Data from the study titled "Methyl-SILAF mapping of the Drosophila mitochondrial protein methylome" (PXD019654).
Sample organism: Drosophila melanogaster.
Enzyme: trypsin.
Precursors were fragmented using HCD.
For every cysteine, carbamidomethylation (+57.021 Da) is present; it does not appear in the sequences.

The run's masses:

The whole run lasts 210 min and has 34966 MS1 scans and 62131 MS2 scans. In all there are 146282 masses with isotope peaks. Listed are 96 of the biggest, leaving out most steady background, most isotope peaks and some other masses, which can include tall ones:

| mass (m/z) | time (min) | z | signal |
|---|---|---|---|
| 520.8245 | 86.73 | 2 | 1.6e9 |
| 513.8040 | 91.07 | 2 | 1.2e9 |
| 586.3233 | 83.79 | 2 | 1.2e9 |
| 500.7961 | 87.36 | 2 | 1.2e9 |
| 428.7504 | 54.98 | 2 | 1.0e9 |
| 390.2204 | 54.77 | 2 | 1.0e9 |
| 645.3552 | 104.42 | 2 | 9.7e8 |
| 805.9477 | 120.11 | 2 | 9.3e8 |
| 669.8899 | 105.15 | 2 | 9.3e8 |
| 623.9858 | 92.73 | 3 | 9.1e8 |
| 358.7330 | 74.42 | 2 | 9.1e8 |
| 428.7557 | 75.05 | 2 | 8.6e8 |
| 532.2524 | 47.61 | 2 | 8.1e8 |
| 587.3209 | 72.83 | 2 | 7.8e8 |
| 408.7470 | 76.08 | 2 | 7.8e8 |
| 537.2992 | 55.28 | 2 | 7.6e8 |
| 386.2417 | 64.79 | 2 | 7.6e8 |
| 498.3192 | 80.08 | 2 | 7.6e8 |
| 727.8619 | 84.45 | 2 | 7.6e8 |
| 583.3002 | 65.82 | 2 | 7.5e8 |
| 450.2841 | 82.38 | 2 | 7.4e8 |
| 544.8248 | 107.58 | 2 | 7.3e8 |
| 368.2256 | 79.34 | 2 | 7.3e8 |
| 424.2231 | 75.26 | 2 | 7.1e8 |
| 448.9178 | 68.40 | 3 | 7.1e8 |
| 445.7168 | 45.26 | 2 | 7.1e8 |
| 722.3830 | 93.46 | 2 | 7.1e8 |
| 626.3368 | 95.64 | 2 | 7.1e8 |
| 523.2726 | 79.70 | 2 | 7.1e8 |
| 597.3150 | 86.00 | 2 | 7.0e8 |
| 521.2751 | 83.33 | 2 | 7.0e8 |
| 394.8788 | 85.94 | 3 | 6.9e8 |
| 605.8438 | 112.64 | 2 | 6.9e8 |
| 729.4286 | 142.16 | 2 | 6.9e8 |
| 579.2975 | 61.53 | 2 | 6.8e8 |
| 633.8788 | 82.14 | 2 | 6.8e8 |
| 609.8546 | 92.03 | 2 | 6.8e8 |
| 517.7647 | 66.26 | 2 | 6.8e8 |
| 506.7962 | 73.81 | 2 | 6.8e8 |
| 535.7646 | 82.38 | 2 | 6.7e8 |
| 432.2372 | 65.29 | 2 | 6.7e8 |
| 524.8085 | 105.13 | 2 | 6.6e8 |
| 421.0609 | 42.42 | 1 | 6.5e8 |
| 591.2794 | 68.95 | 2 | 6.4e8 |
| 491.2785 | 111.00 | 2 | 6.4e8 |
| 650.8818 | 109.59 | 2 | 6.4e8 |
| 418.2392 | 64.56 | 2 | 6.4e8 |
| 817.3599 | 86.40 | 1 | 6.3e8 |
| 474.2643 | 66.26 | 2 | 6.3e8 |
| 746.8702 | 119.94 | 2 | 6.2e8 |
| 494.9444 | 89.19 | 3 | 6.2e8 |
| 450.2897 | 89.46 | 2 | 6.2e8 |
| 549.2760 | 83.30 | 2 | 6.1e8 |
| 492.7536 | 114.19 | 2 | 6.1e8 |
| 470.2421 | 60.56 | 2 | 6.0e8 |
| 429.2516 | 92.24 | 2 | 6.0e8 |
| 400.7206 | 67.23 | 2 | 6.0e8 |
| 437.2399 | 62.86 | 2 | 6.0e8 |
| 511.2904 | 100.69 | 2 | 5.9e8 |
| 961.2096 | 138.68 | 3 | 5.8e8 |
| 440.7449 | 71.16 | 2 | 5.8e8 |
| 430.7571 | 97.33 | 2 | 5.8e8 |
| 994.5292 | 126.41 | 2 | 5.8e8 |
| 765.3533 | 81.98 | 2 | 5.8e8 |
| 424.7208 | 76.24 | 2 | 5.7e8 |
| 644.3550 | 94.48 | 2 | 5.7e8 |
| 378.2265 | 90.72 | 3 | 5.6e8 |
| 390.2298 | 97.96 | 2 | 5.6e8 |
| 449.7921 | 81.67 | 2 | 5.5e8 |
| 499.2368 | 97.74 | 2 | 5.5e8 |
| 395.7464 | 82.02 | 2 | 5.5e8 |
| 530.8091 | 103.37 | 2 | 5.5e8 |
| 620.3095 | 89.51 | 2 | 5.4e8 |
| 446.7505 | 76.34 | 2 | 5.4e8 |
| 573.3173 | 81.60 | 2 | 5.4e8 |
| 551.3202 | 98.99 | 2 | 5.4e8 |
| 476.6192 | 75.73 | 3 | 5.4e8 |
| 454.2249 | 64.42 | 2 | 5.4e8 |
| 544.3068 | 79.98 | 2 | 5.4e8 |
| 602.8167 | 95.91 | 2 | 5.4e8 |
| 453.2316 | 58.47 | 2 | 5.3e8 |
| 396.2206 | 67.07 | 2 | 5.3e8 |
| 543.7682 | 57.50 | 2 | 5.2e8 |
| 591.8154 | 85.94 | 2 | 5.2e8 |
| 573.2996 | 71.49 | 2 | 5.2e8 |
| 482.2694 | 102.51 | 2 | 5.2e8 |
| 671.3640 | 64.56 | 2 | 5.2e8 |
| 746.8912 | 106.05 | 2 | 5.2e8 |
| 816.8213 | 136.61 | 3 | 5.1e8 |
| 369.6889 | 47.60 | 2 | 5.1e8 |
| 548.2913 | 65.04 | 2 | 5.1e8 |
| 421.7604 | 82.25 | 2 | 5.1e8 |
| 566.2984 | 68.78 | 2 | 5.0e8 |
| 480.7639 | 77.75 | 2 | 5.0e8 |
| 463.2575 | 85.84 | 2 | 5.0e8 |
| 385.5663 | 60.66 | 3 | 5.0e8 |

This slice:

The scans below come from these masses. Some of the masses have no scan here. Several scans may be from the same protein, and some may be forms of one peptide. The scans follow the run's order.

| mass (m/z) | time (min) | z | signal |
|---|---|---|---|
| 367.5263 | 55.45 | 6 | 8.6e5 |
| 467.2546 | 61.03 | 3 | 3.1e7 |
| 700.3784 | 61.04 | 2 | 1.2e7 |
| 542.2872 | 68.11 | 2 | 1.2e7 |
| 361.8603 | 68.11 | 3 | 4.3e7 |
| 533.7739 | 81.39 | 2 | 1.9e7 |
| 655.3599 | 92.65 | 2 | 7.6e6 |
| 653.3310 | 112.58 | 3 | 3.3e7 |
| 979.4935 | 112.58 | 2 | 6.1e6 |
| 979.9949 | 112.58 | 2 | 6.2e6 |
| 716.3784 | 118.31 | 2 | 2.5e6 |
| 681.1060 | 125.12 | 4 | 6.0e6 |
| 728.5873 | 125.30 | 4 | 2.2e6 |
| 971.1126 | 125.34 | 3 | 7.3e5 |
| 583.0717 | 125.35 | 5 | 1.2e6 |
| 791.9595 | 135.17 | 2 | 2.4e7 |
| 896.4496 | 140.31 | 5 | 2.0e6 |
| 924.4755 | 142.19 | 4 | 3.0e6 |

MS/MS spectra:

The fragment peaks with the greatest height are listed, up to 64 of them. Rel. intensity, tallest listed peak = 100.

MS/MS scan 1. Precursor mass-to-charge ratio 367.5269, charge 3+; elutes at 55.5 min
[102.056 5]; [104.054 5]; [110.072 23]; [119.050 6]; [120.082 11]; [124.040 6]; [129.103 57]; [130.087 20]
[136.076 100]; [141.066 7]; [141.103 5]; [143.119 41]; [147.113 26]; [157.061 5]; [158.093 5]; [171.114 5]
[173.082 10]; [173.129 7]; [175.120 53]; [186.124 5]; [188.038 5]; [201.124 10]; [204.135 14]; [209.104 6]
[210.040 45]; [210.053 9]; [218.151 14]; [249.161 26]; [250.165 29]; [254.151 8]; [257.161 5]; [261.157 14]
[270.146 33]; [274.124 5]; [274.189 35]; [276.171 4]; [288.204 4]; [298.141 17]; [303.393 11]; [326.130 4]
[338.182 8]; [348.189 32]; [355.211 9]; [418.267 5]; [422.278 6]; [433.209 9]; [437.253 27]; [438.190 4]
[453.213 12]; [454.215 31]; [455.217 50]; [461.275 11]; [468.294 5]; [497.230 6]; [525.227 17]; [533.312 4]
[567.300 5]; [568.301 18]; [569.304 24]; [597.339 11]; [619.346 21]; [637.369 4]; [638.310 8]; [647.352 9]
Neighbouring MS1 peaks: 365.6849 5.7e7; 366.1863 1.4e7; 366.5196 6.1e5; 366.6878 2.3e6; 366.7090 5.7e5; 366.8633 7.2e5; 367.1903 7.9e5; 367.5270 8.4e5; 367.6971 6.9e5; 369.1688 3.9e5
Call: QGIGM[Oxidation]ELHAK isolated at M+1 (fairly confident)
Annotated peaks: y1 = 147.113, y2 = 218.151, y3 = 355.211, y4 = 468.294, y5 = 597.339, y1-H2O = 129.103, y1-NH3 = 130.087, y2-NH3 = 201.124, b4-H2O = 338.182, a2 = 158.093, immonium E = 102.056, immonium M = 104.054, immonium H = 110.072

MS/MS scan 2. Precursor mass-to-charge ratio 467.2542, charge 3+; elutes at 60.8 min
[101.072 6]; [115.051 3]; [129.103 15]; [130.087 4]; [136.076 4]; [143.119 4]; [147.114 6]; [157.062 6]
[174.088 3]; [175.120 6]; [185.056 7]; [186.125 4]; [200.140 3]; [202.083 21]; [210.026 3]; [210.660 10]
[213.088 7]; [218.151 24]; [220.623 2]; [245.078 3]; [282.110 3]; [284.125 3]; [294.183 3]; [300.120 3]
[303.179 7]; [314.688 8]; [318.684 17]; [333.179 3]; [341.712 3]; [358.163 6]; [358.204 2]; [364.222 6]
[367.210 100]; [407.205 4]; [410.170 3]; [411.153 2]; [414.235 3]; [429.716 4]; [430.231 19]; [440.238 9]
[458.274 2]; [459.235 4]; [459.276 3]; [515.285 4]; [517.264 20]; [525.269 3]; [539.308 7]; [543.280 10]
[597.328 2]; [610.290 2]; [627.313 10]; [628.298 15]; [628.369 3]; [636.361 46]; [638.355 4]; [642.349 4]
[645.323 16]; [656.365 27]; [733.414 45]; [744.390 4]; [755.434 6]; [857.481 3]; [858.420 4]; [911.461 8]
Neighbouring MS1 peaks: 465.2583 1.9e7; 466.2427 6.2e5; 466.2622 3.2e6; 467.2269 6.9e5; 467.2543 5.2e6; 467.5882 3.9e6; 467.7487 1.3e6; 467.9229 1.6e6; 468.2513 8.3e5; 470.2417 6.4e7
Call: IGKDELVQSPDAK (confident)
Annotated peaks: y1 = 147.114, y2 = 218.151, y3 = 333.179, y4 = 430.231, y5 = 517.264, y6 = 645.323, y7 = 744.390, y8 = 857.481, b4 = 414.235, b5 = 543.280, b6 = 656.365, b7 = 755.434, y1-H2O = 129.103, y1-NH3 = 130.087, y2-H2O = 200.140, y6-NH3 = 628.298, b5-H2O = 525.269, b6-H2O = 638.355, a2 = 143.119, a5 = 515.285, a6 = 628.369, internal SPD-H2O = 282.110, internal PDA = 284.125, internal SPD = 300.120, internal DEL = 358.163, immonium Q = 101.072

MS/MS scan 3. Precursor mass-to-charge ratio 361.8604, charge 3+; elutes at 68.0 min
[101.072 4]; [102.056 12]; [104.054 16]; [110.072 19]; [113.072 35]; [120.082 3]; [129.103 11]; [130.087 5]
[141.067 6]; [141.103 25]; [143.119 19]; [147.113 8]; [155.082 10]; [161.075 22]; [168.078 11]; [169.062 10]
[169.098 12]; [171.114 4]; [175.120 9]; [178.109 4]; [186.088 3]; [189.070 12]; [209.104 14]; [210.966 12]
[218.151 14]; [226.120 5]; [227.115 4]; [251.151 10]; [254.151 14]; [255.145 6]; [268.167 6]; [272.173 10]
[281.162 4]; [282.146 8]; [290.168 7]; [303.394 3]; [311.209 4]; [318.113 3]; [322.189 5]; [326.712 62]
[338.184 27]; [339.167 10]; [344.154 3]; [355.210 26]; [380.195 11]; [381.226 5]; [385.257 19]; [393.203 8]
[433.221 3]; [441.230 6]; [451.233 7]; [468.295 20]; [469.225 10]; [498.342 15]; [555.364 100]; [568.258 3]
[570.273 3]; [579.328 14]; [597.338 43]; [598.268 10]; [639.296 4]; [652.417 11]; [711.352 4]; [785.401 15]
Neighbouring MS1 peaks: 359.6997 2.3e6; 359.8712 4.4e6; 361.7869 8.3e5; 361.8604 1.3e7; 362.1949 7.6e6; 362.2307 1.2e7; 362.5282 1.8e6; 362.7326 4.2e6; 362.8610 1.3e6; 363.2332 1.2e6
Call: QGIGMELHAK (confident)
Annotated peaks: y1 = 147.113, y2 = 218.151, y3 = 355.210, y3++ = 178.109, y4 = 468.295, y5 = 597.338, y7 = 785.401, y7++ = 393.203, b2 = 186.088, y1-H2O = 129.103, y1-NH3 = 130.087, y5-H2O = 579.328, y5-H2O++ = 290.168, y8-NH3++ = 441.230, b2-H2O = 168.078, b2-NH3 = 169.062, b3-H2O = 281.162, b3-NH3 = 282.146, b4-H2O = 338.184, b4-NH3 = 339.167, b6-H2O = 598.268, b7-H2O = 711.352, a1 = 101.072, internal GME = 318.113, internal LHA = 322.189, internal ELH = 380.195, internal ELHA = 451.233, immonium E = 102.056, immonium M = 104.054, immonium H = 110.072

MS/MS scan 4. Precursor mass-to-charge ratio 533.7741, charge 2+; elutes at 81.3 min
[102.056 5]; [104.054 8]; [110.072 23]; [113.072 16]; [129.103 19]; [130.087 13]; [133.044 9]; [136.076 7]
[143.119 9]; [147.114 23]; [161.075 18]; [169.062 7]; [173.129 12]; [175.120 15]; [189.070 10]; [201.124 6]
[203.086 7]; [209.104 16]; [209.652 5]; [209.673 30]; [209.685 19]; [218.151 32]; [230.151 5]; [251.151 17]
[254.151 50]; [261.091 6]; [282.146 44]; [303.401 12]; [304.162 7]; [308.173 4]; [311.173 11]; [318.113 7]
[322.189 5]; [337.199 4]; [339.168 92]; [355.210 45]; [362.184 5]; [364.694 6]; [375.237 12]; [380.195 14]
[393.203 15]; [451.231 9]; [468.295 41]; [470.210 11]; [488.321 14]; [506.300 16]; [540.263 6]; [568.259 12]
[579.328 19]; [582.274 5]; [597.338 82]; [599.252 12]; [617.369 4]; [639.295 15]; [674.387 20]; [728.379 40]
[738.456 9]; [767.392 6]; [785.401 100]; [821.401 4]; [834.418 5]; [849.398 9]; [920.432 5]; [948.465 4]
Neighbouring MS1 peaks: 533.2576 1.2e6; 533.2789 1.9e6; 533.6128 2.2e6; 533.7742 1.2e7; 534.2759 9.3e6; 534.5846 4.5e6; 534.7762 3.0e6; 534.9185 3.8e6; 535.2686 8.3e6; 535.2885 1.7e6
Compared with scan 3, this peptide measures about 17.03 Da lighter. Recurring here: scan 3's y1, y2, y3, y4, y5, y7 and y7++. Moved by the same mass: that scan's b2 to 169.062.
Call: [Gln->pyro-Glu]-QGIGMELHAK (confident)
Annotated peaks: y1 = 147.114, y2 = 218.151, y3 = 355.210, y4 = 468.295, y5 = 597.338, y6 = 728.379, y6++ = 364.694, y7 = 785.401, y7++ = 393.203, b2 = 169.062, b3 = 282.146, b4 = 339.168, b5 = 470.210, b6 = 599.252, b8 = 849.398, b9 = 920.432, y1-H2O = 129.103, y1-NH3 = 130.087, y2-NH3 = 201.124, y3-H2O = 337.199, y5-H2O = 579.328, y7-H2O = 767.392, a3 = 254.151, a4 = 311.173, a8 = 821.401, internal GM-CO = 161.075, internal GM = 189.070, internal HA = 209.104, internal ME = 261.091, internal GME = 318.113, internal LHA = 322.189, internal ELH-H2O = 362.184, internal ELH = 380.195, internal ELHA = 451.231, immonium E = 102.056, immonium M = 104.054, immonium H = 110.072
Probably co-isolated: LHGIQTGGCGEISIR, charge 3, m/z 533.28; its peaks: y1 = 175.120, b2 = 251.151, b3 = 308.173, y3 = 375.237, y4 = 488.321, y5 = 617.369, y6 = 674.387, y7 = 834.418, y9 = 948.465

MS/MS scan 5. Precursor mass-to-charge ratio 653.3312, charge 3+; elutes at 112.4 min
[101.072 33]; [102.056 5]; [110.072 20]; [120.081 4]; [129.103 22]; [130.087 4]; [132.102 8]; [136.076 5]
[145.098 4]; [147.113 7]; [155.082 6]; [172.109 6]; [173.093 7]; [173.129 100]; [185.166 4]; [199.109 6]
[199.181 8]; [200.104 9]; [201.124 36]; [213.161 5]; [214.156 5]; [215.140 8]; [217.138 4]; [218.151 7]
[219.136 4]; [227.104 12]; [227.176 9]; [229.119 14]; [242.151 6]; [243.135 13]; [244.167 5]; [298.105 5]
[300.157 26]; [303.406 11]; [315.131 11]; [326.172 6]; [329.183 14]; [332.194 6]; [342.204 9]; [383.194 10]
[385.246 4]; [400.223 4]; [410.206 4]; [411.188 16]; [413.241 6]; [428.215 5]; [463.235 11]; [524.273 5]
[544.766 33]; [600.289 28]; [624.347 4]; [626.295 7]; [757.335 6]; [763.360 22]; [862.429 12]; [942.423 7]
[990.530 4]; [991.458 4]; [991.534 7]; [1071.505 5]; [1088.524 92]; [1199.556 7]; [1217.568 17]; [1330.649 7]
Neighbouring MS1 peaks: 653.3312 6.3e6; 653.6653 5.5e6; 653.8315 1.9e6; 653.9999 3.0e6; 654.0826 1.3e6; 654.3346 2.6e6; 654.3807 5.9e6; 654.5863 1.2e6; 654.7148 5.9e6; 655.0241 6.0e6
Call: SLQADLLEPEVYHMNAK (confident)
Annotated peaks: y1 = 147.113, y2 = 218.151, y3 = 332.194, y4 = 463.235, y5 = 600.289, y6 = 763.360, y7 = 862.429, y9 = 1088.524, y9++ = 544.766, y10 = 1217.568, y11 = 1330.649, b2 = 201.124, b3 = 329.183, b4 = 400.223, y1-H2O = 129.103, y1-NH3 = 130.087, y9-NH3 = 1071.505, y10-H2O = 1199.556, b4-NH3 = 383.194, a2 = 173.129, internal QA-CO = 172.109, internal EP-CO = 199.109, internal LL-CO = 199.181, internal QA = 200.104, internal LQ-CO = 214.156, internal LE-CO = 215.140, internal EP = 227.104, internal LL = 227.176, internal DL = 229.119, internal LQ = 242.151, internal LE = 243.135, internal ADL = 300.157, internal QAD = 315.131, internal PEV = 326.172, internal DLL = 342.204, internal ADLL = 413.241, internal LQAD = 428.215, internal PEVYH = 626.295, internal PEVYHM = 757.335, immonium Q = 101.072, immonium E = 102.056, immonium H = 110.072, immonium Y = 136.076

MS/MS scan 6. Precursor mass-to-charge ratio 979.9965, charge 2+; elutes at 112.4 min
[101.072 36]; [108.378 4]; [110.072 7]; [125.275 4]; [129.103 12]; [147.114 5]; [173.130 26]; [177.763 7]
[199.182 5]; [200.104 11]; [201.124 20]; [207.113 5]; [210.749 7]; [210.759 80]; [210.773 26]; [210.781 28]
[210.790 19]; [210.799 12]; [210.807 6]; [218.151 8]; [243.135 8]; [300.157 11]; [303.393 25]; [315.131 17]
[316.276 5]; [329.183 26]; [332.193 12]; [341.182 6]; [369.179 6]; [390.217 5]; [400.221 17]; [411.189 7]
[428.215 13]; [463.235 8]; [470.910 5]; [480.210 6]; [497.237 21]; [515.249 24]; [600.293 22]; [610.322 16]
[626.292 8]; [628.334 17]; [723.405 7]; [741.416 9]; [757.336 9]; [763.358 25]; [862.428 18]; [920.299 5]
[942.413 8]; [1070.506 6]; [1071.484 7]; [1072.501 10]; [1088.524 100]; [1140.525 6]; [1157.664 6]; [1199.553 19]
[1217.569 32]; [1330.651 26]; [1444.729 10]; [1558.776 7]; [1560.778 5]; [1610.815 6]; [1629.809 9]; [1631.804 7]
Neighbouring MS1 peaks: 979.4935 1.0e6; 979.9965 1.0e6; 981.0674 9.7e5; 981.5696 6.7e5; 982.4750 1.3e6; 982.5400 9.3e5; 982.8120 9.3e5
Call: SLQADLLEPEVYHMNAK isolated at M+1 (confident)
Annotated peaks: y1 = 147.114, y2 = 218.151, y3 = 332.193, y4 = 463.235, y5 = 600.293, y6 = 763.358, y7 = 862.428, y9 = 1088.524, y10 = 1217.569, y11 = 1330.651, y13 = 1558.776, y14 = 1629.809, b2 = 201.124, b3 = 329.183, b4 = 400.221, b5 = 515.249, b6 = 628.334, b7 = 741.416, y1-H2O = 129.103, y9-H2O = 1070.506, y10-H2O = 1199.553, b5-H2O = 497.237, b6-H2O = 610.322, b7-H2O = 723.405, a2 = 173.130, internal QA = 200.104, internal LE = 243.135, internal ADL = 300.157, internal QAD = 315.131, internal LQAD = 428.215, internal PEVYH = 626.292, internal PEVYHM = 757.336, immonium Q = 101.072, immonium H = 110.072

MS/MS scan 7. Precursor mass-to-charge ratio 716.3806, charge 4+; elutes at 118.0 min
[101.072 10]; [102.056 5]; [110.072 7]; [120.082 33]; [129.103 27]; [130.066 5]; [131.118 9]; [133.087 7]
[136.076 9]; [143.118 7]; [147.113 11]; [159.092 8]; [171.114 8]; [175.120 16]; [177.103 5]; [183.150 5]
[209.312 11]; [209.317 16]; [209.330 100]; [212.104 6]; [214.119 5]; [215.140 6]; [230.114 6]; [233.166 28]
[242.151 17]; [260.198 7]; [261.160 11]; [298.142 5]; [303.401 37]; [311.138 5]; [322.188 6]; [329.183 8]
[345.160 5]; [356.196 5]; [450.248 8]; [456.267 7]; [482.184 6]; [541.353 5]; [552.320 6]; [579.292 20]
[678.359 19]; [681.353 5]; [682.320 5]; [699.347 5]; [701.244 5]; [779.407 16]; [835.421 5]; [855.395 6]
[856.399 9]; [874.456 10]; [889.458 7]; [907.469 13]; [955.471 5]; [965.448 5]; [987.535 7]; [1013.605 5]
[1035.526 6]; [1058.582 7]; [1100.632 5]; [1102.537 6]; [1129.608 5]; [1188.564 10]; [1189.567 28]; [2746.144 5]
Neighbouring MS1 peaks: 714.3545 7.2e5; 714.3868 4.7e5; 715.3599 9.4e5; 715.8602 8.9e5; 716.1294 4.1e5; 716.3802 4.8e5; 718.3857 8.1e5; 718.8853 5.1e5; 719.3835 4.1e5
Call: FLEATKPLLSPAEQAQTQQTVEQFR isolated at M+2 (leaning) or FLEATKPLLSPAEQAETQQTVEQFR isolated at M+1 (doubtful)
Another sequence also explains some of the peaks.
Annotated peaks for the leading candidate: y1 = 175.120, y2 = 322.188, y3 = 450.248, y4 = 579.292, y5 = 678.359, y6 = 779.407, y7 = 907.469, y8 = 1035.526, b2 = 261.160, b9 = 1013.605, b10 = 1100.632, y7-H2O = 889.458, a2 = 233.166, internal PAE = 298.142, internal QTV = 329.183, immonium Q = 101.072, immonium E = 102.056, immonium F = 120.082

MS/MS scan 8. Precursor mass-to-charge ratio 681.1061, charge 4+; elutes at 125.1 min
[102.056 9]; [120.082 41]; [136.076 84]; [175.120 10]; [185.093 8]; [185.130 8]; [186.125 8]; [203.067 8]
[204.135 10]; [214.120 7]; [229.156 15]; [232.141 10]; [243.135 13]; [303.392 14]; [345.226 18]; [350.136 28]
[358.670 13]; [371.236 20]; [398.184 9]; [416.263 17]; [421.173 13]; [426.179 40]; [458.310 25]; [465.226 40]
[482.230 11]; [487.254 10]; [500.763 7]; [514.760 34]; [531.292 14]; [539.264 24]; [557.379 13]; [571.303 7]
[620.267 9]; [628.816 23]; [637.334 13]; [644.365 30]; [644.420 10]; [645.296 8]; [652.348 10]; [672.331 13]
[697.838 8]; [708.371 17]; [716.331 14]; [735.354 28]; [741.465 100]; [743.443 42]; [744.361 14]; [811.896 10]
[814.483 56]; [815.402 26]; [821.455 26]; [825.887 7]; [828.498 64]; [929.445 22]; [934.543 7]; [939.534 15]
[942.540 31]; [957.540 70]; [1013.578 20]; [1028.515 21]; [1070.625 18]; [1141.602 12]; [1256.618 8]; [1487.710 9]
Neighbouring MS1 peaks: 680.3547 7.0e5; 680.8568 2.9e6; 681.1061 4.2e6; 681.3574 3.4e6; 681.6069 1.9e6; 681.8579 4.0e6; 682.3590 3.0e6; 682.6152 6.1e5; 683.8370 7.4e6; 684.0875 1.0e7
Call: RGHMYAVNVLDSSGYIESPSVILGR isolated at M+1 (confident)
Annotated peaks: y1 = 175.120, y2 = 232.141, y3 = 345.226, y4 = 458.310, y5 = 557.379, y7 = 741.465, y7++ = 371.236, y8 = 828.498, y9 = 957.540, y10 = 1070.625, b4 = 482.230, b5 = 645.296, b6 = 716.331, b6++ = 358.670, b7 = 815.402, b8 = 929.445, b8++ = 465.226, b9 = 1028.515, b9++ = 514.760, b10 = 1141.602, b10++ = 571.303, b11 = 1256.618, b11++ = 628.816, b12++ = 672.331, b14 = 1487.710, b14++ = 744.361, b15++ = 825.887, y9-H2O = 939.534, b14-H2O++ = 735.354, internal SP = 185.093, internal VN-CO = 186.125, internal DS = 203.067, internal VN = 214.120, internal IE = 243.135, immonium E = 102.056, immonium Y = 136.076

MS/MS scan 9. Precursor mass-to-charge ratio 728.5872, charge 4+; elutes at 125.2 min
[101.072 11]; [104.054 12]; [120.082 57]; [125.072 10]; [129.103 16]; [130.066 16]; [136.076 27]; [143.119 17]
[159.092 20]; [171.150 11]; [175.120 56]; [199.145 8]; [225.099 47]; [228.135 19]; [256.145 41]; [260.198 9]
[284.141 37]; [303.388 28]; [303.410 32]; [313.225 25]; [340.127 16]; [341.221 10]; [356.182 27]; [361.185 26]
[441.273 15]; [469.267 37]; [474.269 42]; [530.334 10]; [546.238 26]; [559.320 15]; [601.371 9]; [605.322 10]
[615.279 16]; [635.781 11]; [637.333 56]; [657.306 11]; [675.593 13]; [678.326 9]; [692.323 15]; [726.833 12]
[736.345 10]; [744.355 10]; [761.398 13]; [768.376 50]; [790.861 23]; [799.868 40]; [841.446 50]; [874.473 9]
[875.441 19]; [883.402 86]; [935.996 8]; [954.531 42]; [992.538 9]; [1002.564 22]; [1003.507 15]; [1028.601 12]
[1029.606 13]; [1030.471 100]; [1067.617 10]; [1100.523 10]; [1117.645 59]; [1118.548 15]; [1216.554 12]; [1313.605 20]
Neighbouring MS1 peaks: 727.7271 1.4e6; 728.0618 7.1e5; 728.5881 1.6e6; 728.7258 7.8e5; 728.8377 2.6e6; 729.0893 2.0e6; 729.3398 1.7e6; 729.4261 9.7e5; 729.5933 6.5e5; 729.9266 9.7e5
Call: SHDAENKHTSYISQPWFDMYLADR (confident)
Annotated peaks: y1 = 175.120, y3 = 361.185, y4 = 474.269, y5 = 637.333, y6 = 768.376, y7 = 883.402, y8 = 1030.471, y9 = 1216.554, y10 = 1313.605, y10++ = 657.306, b2 = 225.099, b3 = 340.127, b11++ = 635.781, b12++ = 692.323, b14++ = 799.868, b13-H2O++ = 726.833, b14-H2O++ = 790.861, internal PW-CO = 256.145, internal PW = 284.141, internal PWFD = 546.238, immonium Q = 101.072, immonium M = 104.054, immonium F = 120.082, immonium Y = 136.076, immonium W = 159.092

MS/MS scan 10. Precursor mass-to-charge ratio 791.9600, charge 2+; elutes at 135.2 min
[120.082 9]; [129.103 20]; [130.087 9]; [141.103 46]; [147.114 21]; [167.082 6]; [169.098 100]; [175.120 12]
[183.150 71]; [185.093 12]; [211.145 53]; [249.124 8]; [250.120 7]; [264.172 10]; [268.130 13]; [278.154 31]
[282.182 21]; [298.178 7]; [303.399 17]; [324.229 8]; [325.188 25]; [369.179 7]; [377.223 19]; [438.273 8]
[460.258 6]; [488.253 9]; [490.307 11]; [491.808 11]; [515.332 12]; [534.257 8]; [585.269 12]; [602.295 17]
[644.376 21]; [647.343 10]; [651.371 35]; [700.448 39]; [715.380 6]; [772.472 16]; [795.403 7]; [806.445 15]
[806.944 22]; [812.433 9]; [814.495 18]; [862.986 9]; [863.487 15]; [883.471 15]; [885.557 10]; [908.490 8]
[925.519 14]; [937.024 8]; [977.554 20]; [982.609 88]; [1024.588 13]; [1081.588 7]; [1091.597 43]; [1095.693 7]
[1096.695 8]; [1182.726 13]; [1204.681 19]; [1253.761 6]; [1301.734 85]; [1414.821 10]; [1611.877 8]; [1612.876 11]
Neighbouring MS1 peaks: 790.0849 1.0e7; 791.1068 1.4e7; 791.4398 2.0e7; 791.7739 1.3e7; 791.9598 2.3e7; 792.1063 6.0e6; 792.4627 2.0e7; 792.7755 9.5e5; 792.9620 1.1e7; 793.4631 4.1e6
Call: APLPLNYNPLLVMK (confident)
Annotated peaks: y1 = 147.114, y2 = 278.154, y3 = 377.223, y4 = 490.307, y6 = 700.448, y7 = 814.495, y8 = 977.554, y9 = 1091.597, y10 = 1204.681, y11 = 1301.734, y11++ = 651.371, y12 = 1414.821, b2 = 169.098, b3 = 282.182, b8 = 883.471, y1-H2O = 129.103, y1-NH3 = 130.087, b3-H2O = 264.172, a2 = 141.103, internal LPL = 324.229, internal PLN = 325.188, internal LPLN = 438.273, internal PLNY = 488.253, internal PLNYN = 602.295
Probably co-isolated: LPSTTFIGGDEASLPLKEILNR, charge 3, m/z 791.11; its peaks: y1 = 175.120, b2 = 211.145, b3 = 298.178, y4 = 515.332, y5 = 644.376, b6 = 647.343, y6 = 772.472, y7 = 885.557, y8 = 982.609, y9 = 1095.693, y10 = 1182.726, y11 = 1253.761, y15 = 1611.877

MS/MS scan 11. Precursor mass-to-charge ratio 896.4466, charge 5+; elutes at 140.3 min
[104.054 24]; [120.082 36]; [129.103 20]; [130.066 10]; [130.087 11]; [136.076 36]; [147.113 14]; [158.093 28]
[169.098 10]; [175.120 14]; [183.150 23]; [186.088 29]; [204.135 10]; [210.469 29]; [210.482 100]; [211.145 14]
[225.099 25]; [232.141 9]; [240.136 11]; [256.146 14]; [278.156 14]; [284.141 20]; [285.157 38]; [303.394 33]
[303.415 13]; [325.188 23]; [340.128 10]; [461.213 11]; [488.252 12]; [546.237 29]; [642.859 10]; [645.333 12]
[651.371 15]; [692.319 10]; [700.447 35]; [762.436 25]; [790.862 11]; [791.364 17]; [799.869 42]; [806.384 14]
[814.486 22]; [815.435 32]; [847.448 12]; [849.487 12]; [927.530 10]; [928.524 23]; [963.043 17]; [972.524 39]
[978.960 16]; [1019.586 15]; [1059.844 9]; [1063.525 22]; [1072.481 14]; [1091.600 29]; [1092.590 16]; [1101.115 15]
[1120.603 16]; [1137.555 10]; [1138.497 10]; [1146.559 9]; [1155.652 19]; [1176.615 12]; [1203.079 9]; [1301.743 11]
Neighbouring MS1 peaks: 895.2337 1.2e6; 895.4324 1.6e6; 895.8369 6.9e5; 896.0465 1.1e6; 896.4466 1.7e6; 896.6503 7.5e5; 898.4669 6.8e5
Call: SHDAENKHTSYISQPWFDMYLADRAPLPLNYNPLLVMK isolated at M+3 (fairly confident)
Annotated peaks: y1 = 147.113, y2 = 278.156, y6 = 700.447, y7 = 814.486, y9 = 1091.600, y11 = 1301.743, y11++ = 651.371, y16++ = 927.530, y17++ = 963.043, y18++ = 1019.586, y19++ = 1101.115, b2 = 225.099, b3 = 340.128, b12++ = 692.319, b14++ = 799.869, b18++ = 1072.481, y1-H2O = 129.103, y1-NH3 = 130.087, y11-NH3++ = 642.859, y19-NH3++ = 1092.590, b14-H2O++ = 790.862, b14-NH3++ = 791.364, internal PLN = 325.188, internal PLNY = 488.252, internal PWFD = 546.237, immonium M = 104.054, immonium F = 120.082, immonium Y = 136.076

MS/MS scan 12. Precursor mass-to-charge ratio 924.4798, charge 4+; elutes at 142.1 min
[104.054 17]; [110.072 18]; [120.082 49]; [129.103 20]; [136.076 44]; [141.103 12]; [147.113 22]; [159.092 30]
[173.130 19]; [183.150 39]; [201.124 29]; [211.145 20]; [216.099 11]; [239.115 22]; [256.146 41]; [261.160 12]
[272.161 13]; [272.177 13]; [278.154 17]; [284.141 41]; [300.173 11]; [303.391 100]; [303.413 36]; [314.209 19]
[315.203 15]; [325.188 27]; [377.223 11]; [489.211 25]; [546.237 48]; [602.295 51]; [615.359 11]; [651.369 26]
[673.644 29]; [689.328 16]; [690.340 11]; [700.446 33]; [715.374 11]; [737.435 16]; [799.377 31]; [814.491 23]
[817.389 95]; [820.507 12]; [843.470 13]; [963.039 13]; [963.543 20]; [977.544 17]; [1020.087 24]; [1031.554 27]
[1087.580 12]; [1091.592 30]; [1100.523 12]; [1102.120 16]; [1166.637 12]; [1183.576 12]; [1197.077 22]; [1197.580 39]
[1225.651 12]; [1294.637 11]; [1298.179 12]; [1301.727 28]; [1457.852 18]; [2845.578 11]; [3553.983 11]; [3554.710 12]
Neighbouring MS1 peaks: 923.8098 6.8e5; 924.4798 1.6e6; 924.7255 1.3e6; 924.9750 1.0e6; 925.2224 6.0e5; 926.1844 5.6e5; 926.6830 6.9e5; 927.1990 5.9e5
Call: HTSYISQPWFDMYLADRAPLPLNYNPLLVMK isolated at M+1 (confident)
Annotated peaks: y1 = 147.113, y2 = 278.154, y3 = 377.223, y6 = 700.446, y7 = 814.491, y8 = 977.544, y9 = 1091.592, y11 = 1301.727, y11++ = 651.369, y17++ = 963.039, y20++ = 1166.637, b2 = 239.115, b4 = 489.211, b5 = 602.295, b6 = 689.328, b7 = 817.389, b9 = 1100.523, b20++ = 1197.077, y1-H2O = 129.103, b7-H2O = 799.377, internal IS-CO = 173.130, internal PL-CO = 183.150, internal IS = 201.124, internal PL = 211.145, internal SQ = 216.099, internal PW-CO = 256.146, internal PW = 284.141, internal PLN = 325.188, internal PWFD = 546.237, immonium M = 104.054, immonium H = 110.072, immonium F = 120.082, immonium Y = 136.076, immonium W = 159.092, y17++ isotope = 963.543, b20++ isotope = 1197.580

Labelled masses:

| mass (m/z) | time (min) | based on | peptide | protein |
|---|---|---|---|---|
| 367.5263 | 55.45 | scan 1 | QGIGM[Oxidation]ELHAK isolated at M+1 | CPT2 |
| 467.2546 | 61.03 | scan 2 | IGKDELVQSPDAK | CPT2 |
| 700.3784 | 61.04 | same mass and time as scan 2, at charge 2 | IGKDELVQSPDAK | CPT2 |
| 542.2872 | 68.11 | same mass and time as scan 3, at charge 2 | QGIGMELHAK | CPT2 |
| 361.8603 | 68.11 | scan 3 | QGIGMELHAK | CPT2 |
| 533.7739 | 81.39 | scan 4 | [Gln->pyro-Glu]-QGIGMELHAK | CPT2 |
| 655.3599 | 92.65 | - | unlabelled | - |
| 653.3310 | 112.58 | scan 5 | SLQADLLEPEVYHMNAK | CPT2 |
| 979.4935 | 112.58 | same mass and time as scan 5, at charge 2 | SLQADLLEPEVYHMNAK | CPT2 |
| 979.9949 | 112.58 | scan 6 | SLQADLLEPEVYHMNAK isolated at M+1 | CPT2 |
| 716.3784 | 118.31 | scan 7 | FLEATKPLLSPAEQAQTQQTVEQFR isolated at M+2 (uncertain) | CPT2, if the peptide is right |
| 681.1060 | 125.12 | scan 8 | RGHMYAVNVLDSSGYIESPSVILGR isolated at M+1 | CPT2 |
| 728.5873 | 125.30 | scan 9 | SHDAENKHTSYISQPWFDMYLADR | CPT2 |
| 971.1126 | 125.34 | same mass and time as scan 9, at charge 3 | SHDAENKHTSYISQPWFDMYLADR | CPT2 |
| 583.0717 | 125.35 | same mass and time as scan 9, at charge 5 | SHDAENKHTSYISQPWFDMYLADR | CPT2 |
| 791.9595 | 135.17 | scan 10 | APLPLNYNPLLVMK | CPT2 |
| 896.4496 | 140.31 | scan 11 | SHDAENKHTSYISQPWFDMYLADRAPLPLNYNPLLVMK isolated at M+3 | CPT2 |
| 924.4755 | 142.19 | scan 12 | HTSYISQPWFDMYLADRAPLPLNYNPLLVMK isolated at M+1 | CPT2 |

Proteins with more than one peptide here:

- Scans 1, 2, 3, 4, 5, 6, 8, 9, 10, 11 and 12: 8 peptides of Carnitine palmitoyltransferase 2 (CPT2, Q9VZW7). These scans cover residues 85-94, 97-134, 161-177, 225-237 and 244-268 of its 667 residues. Scan 7 may belong here too.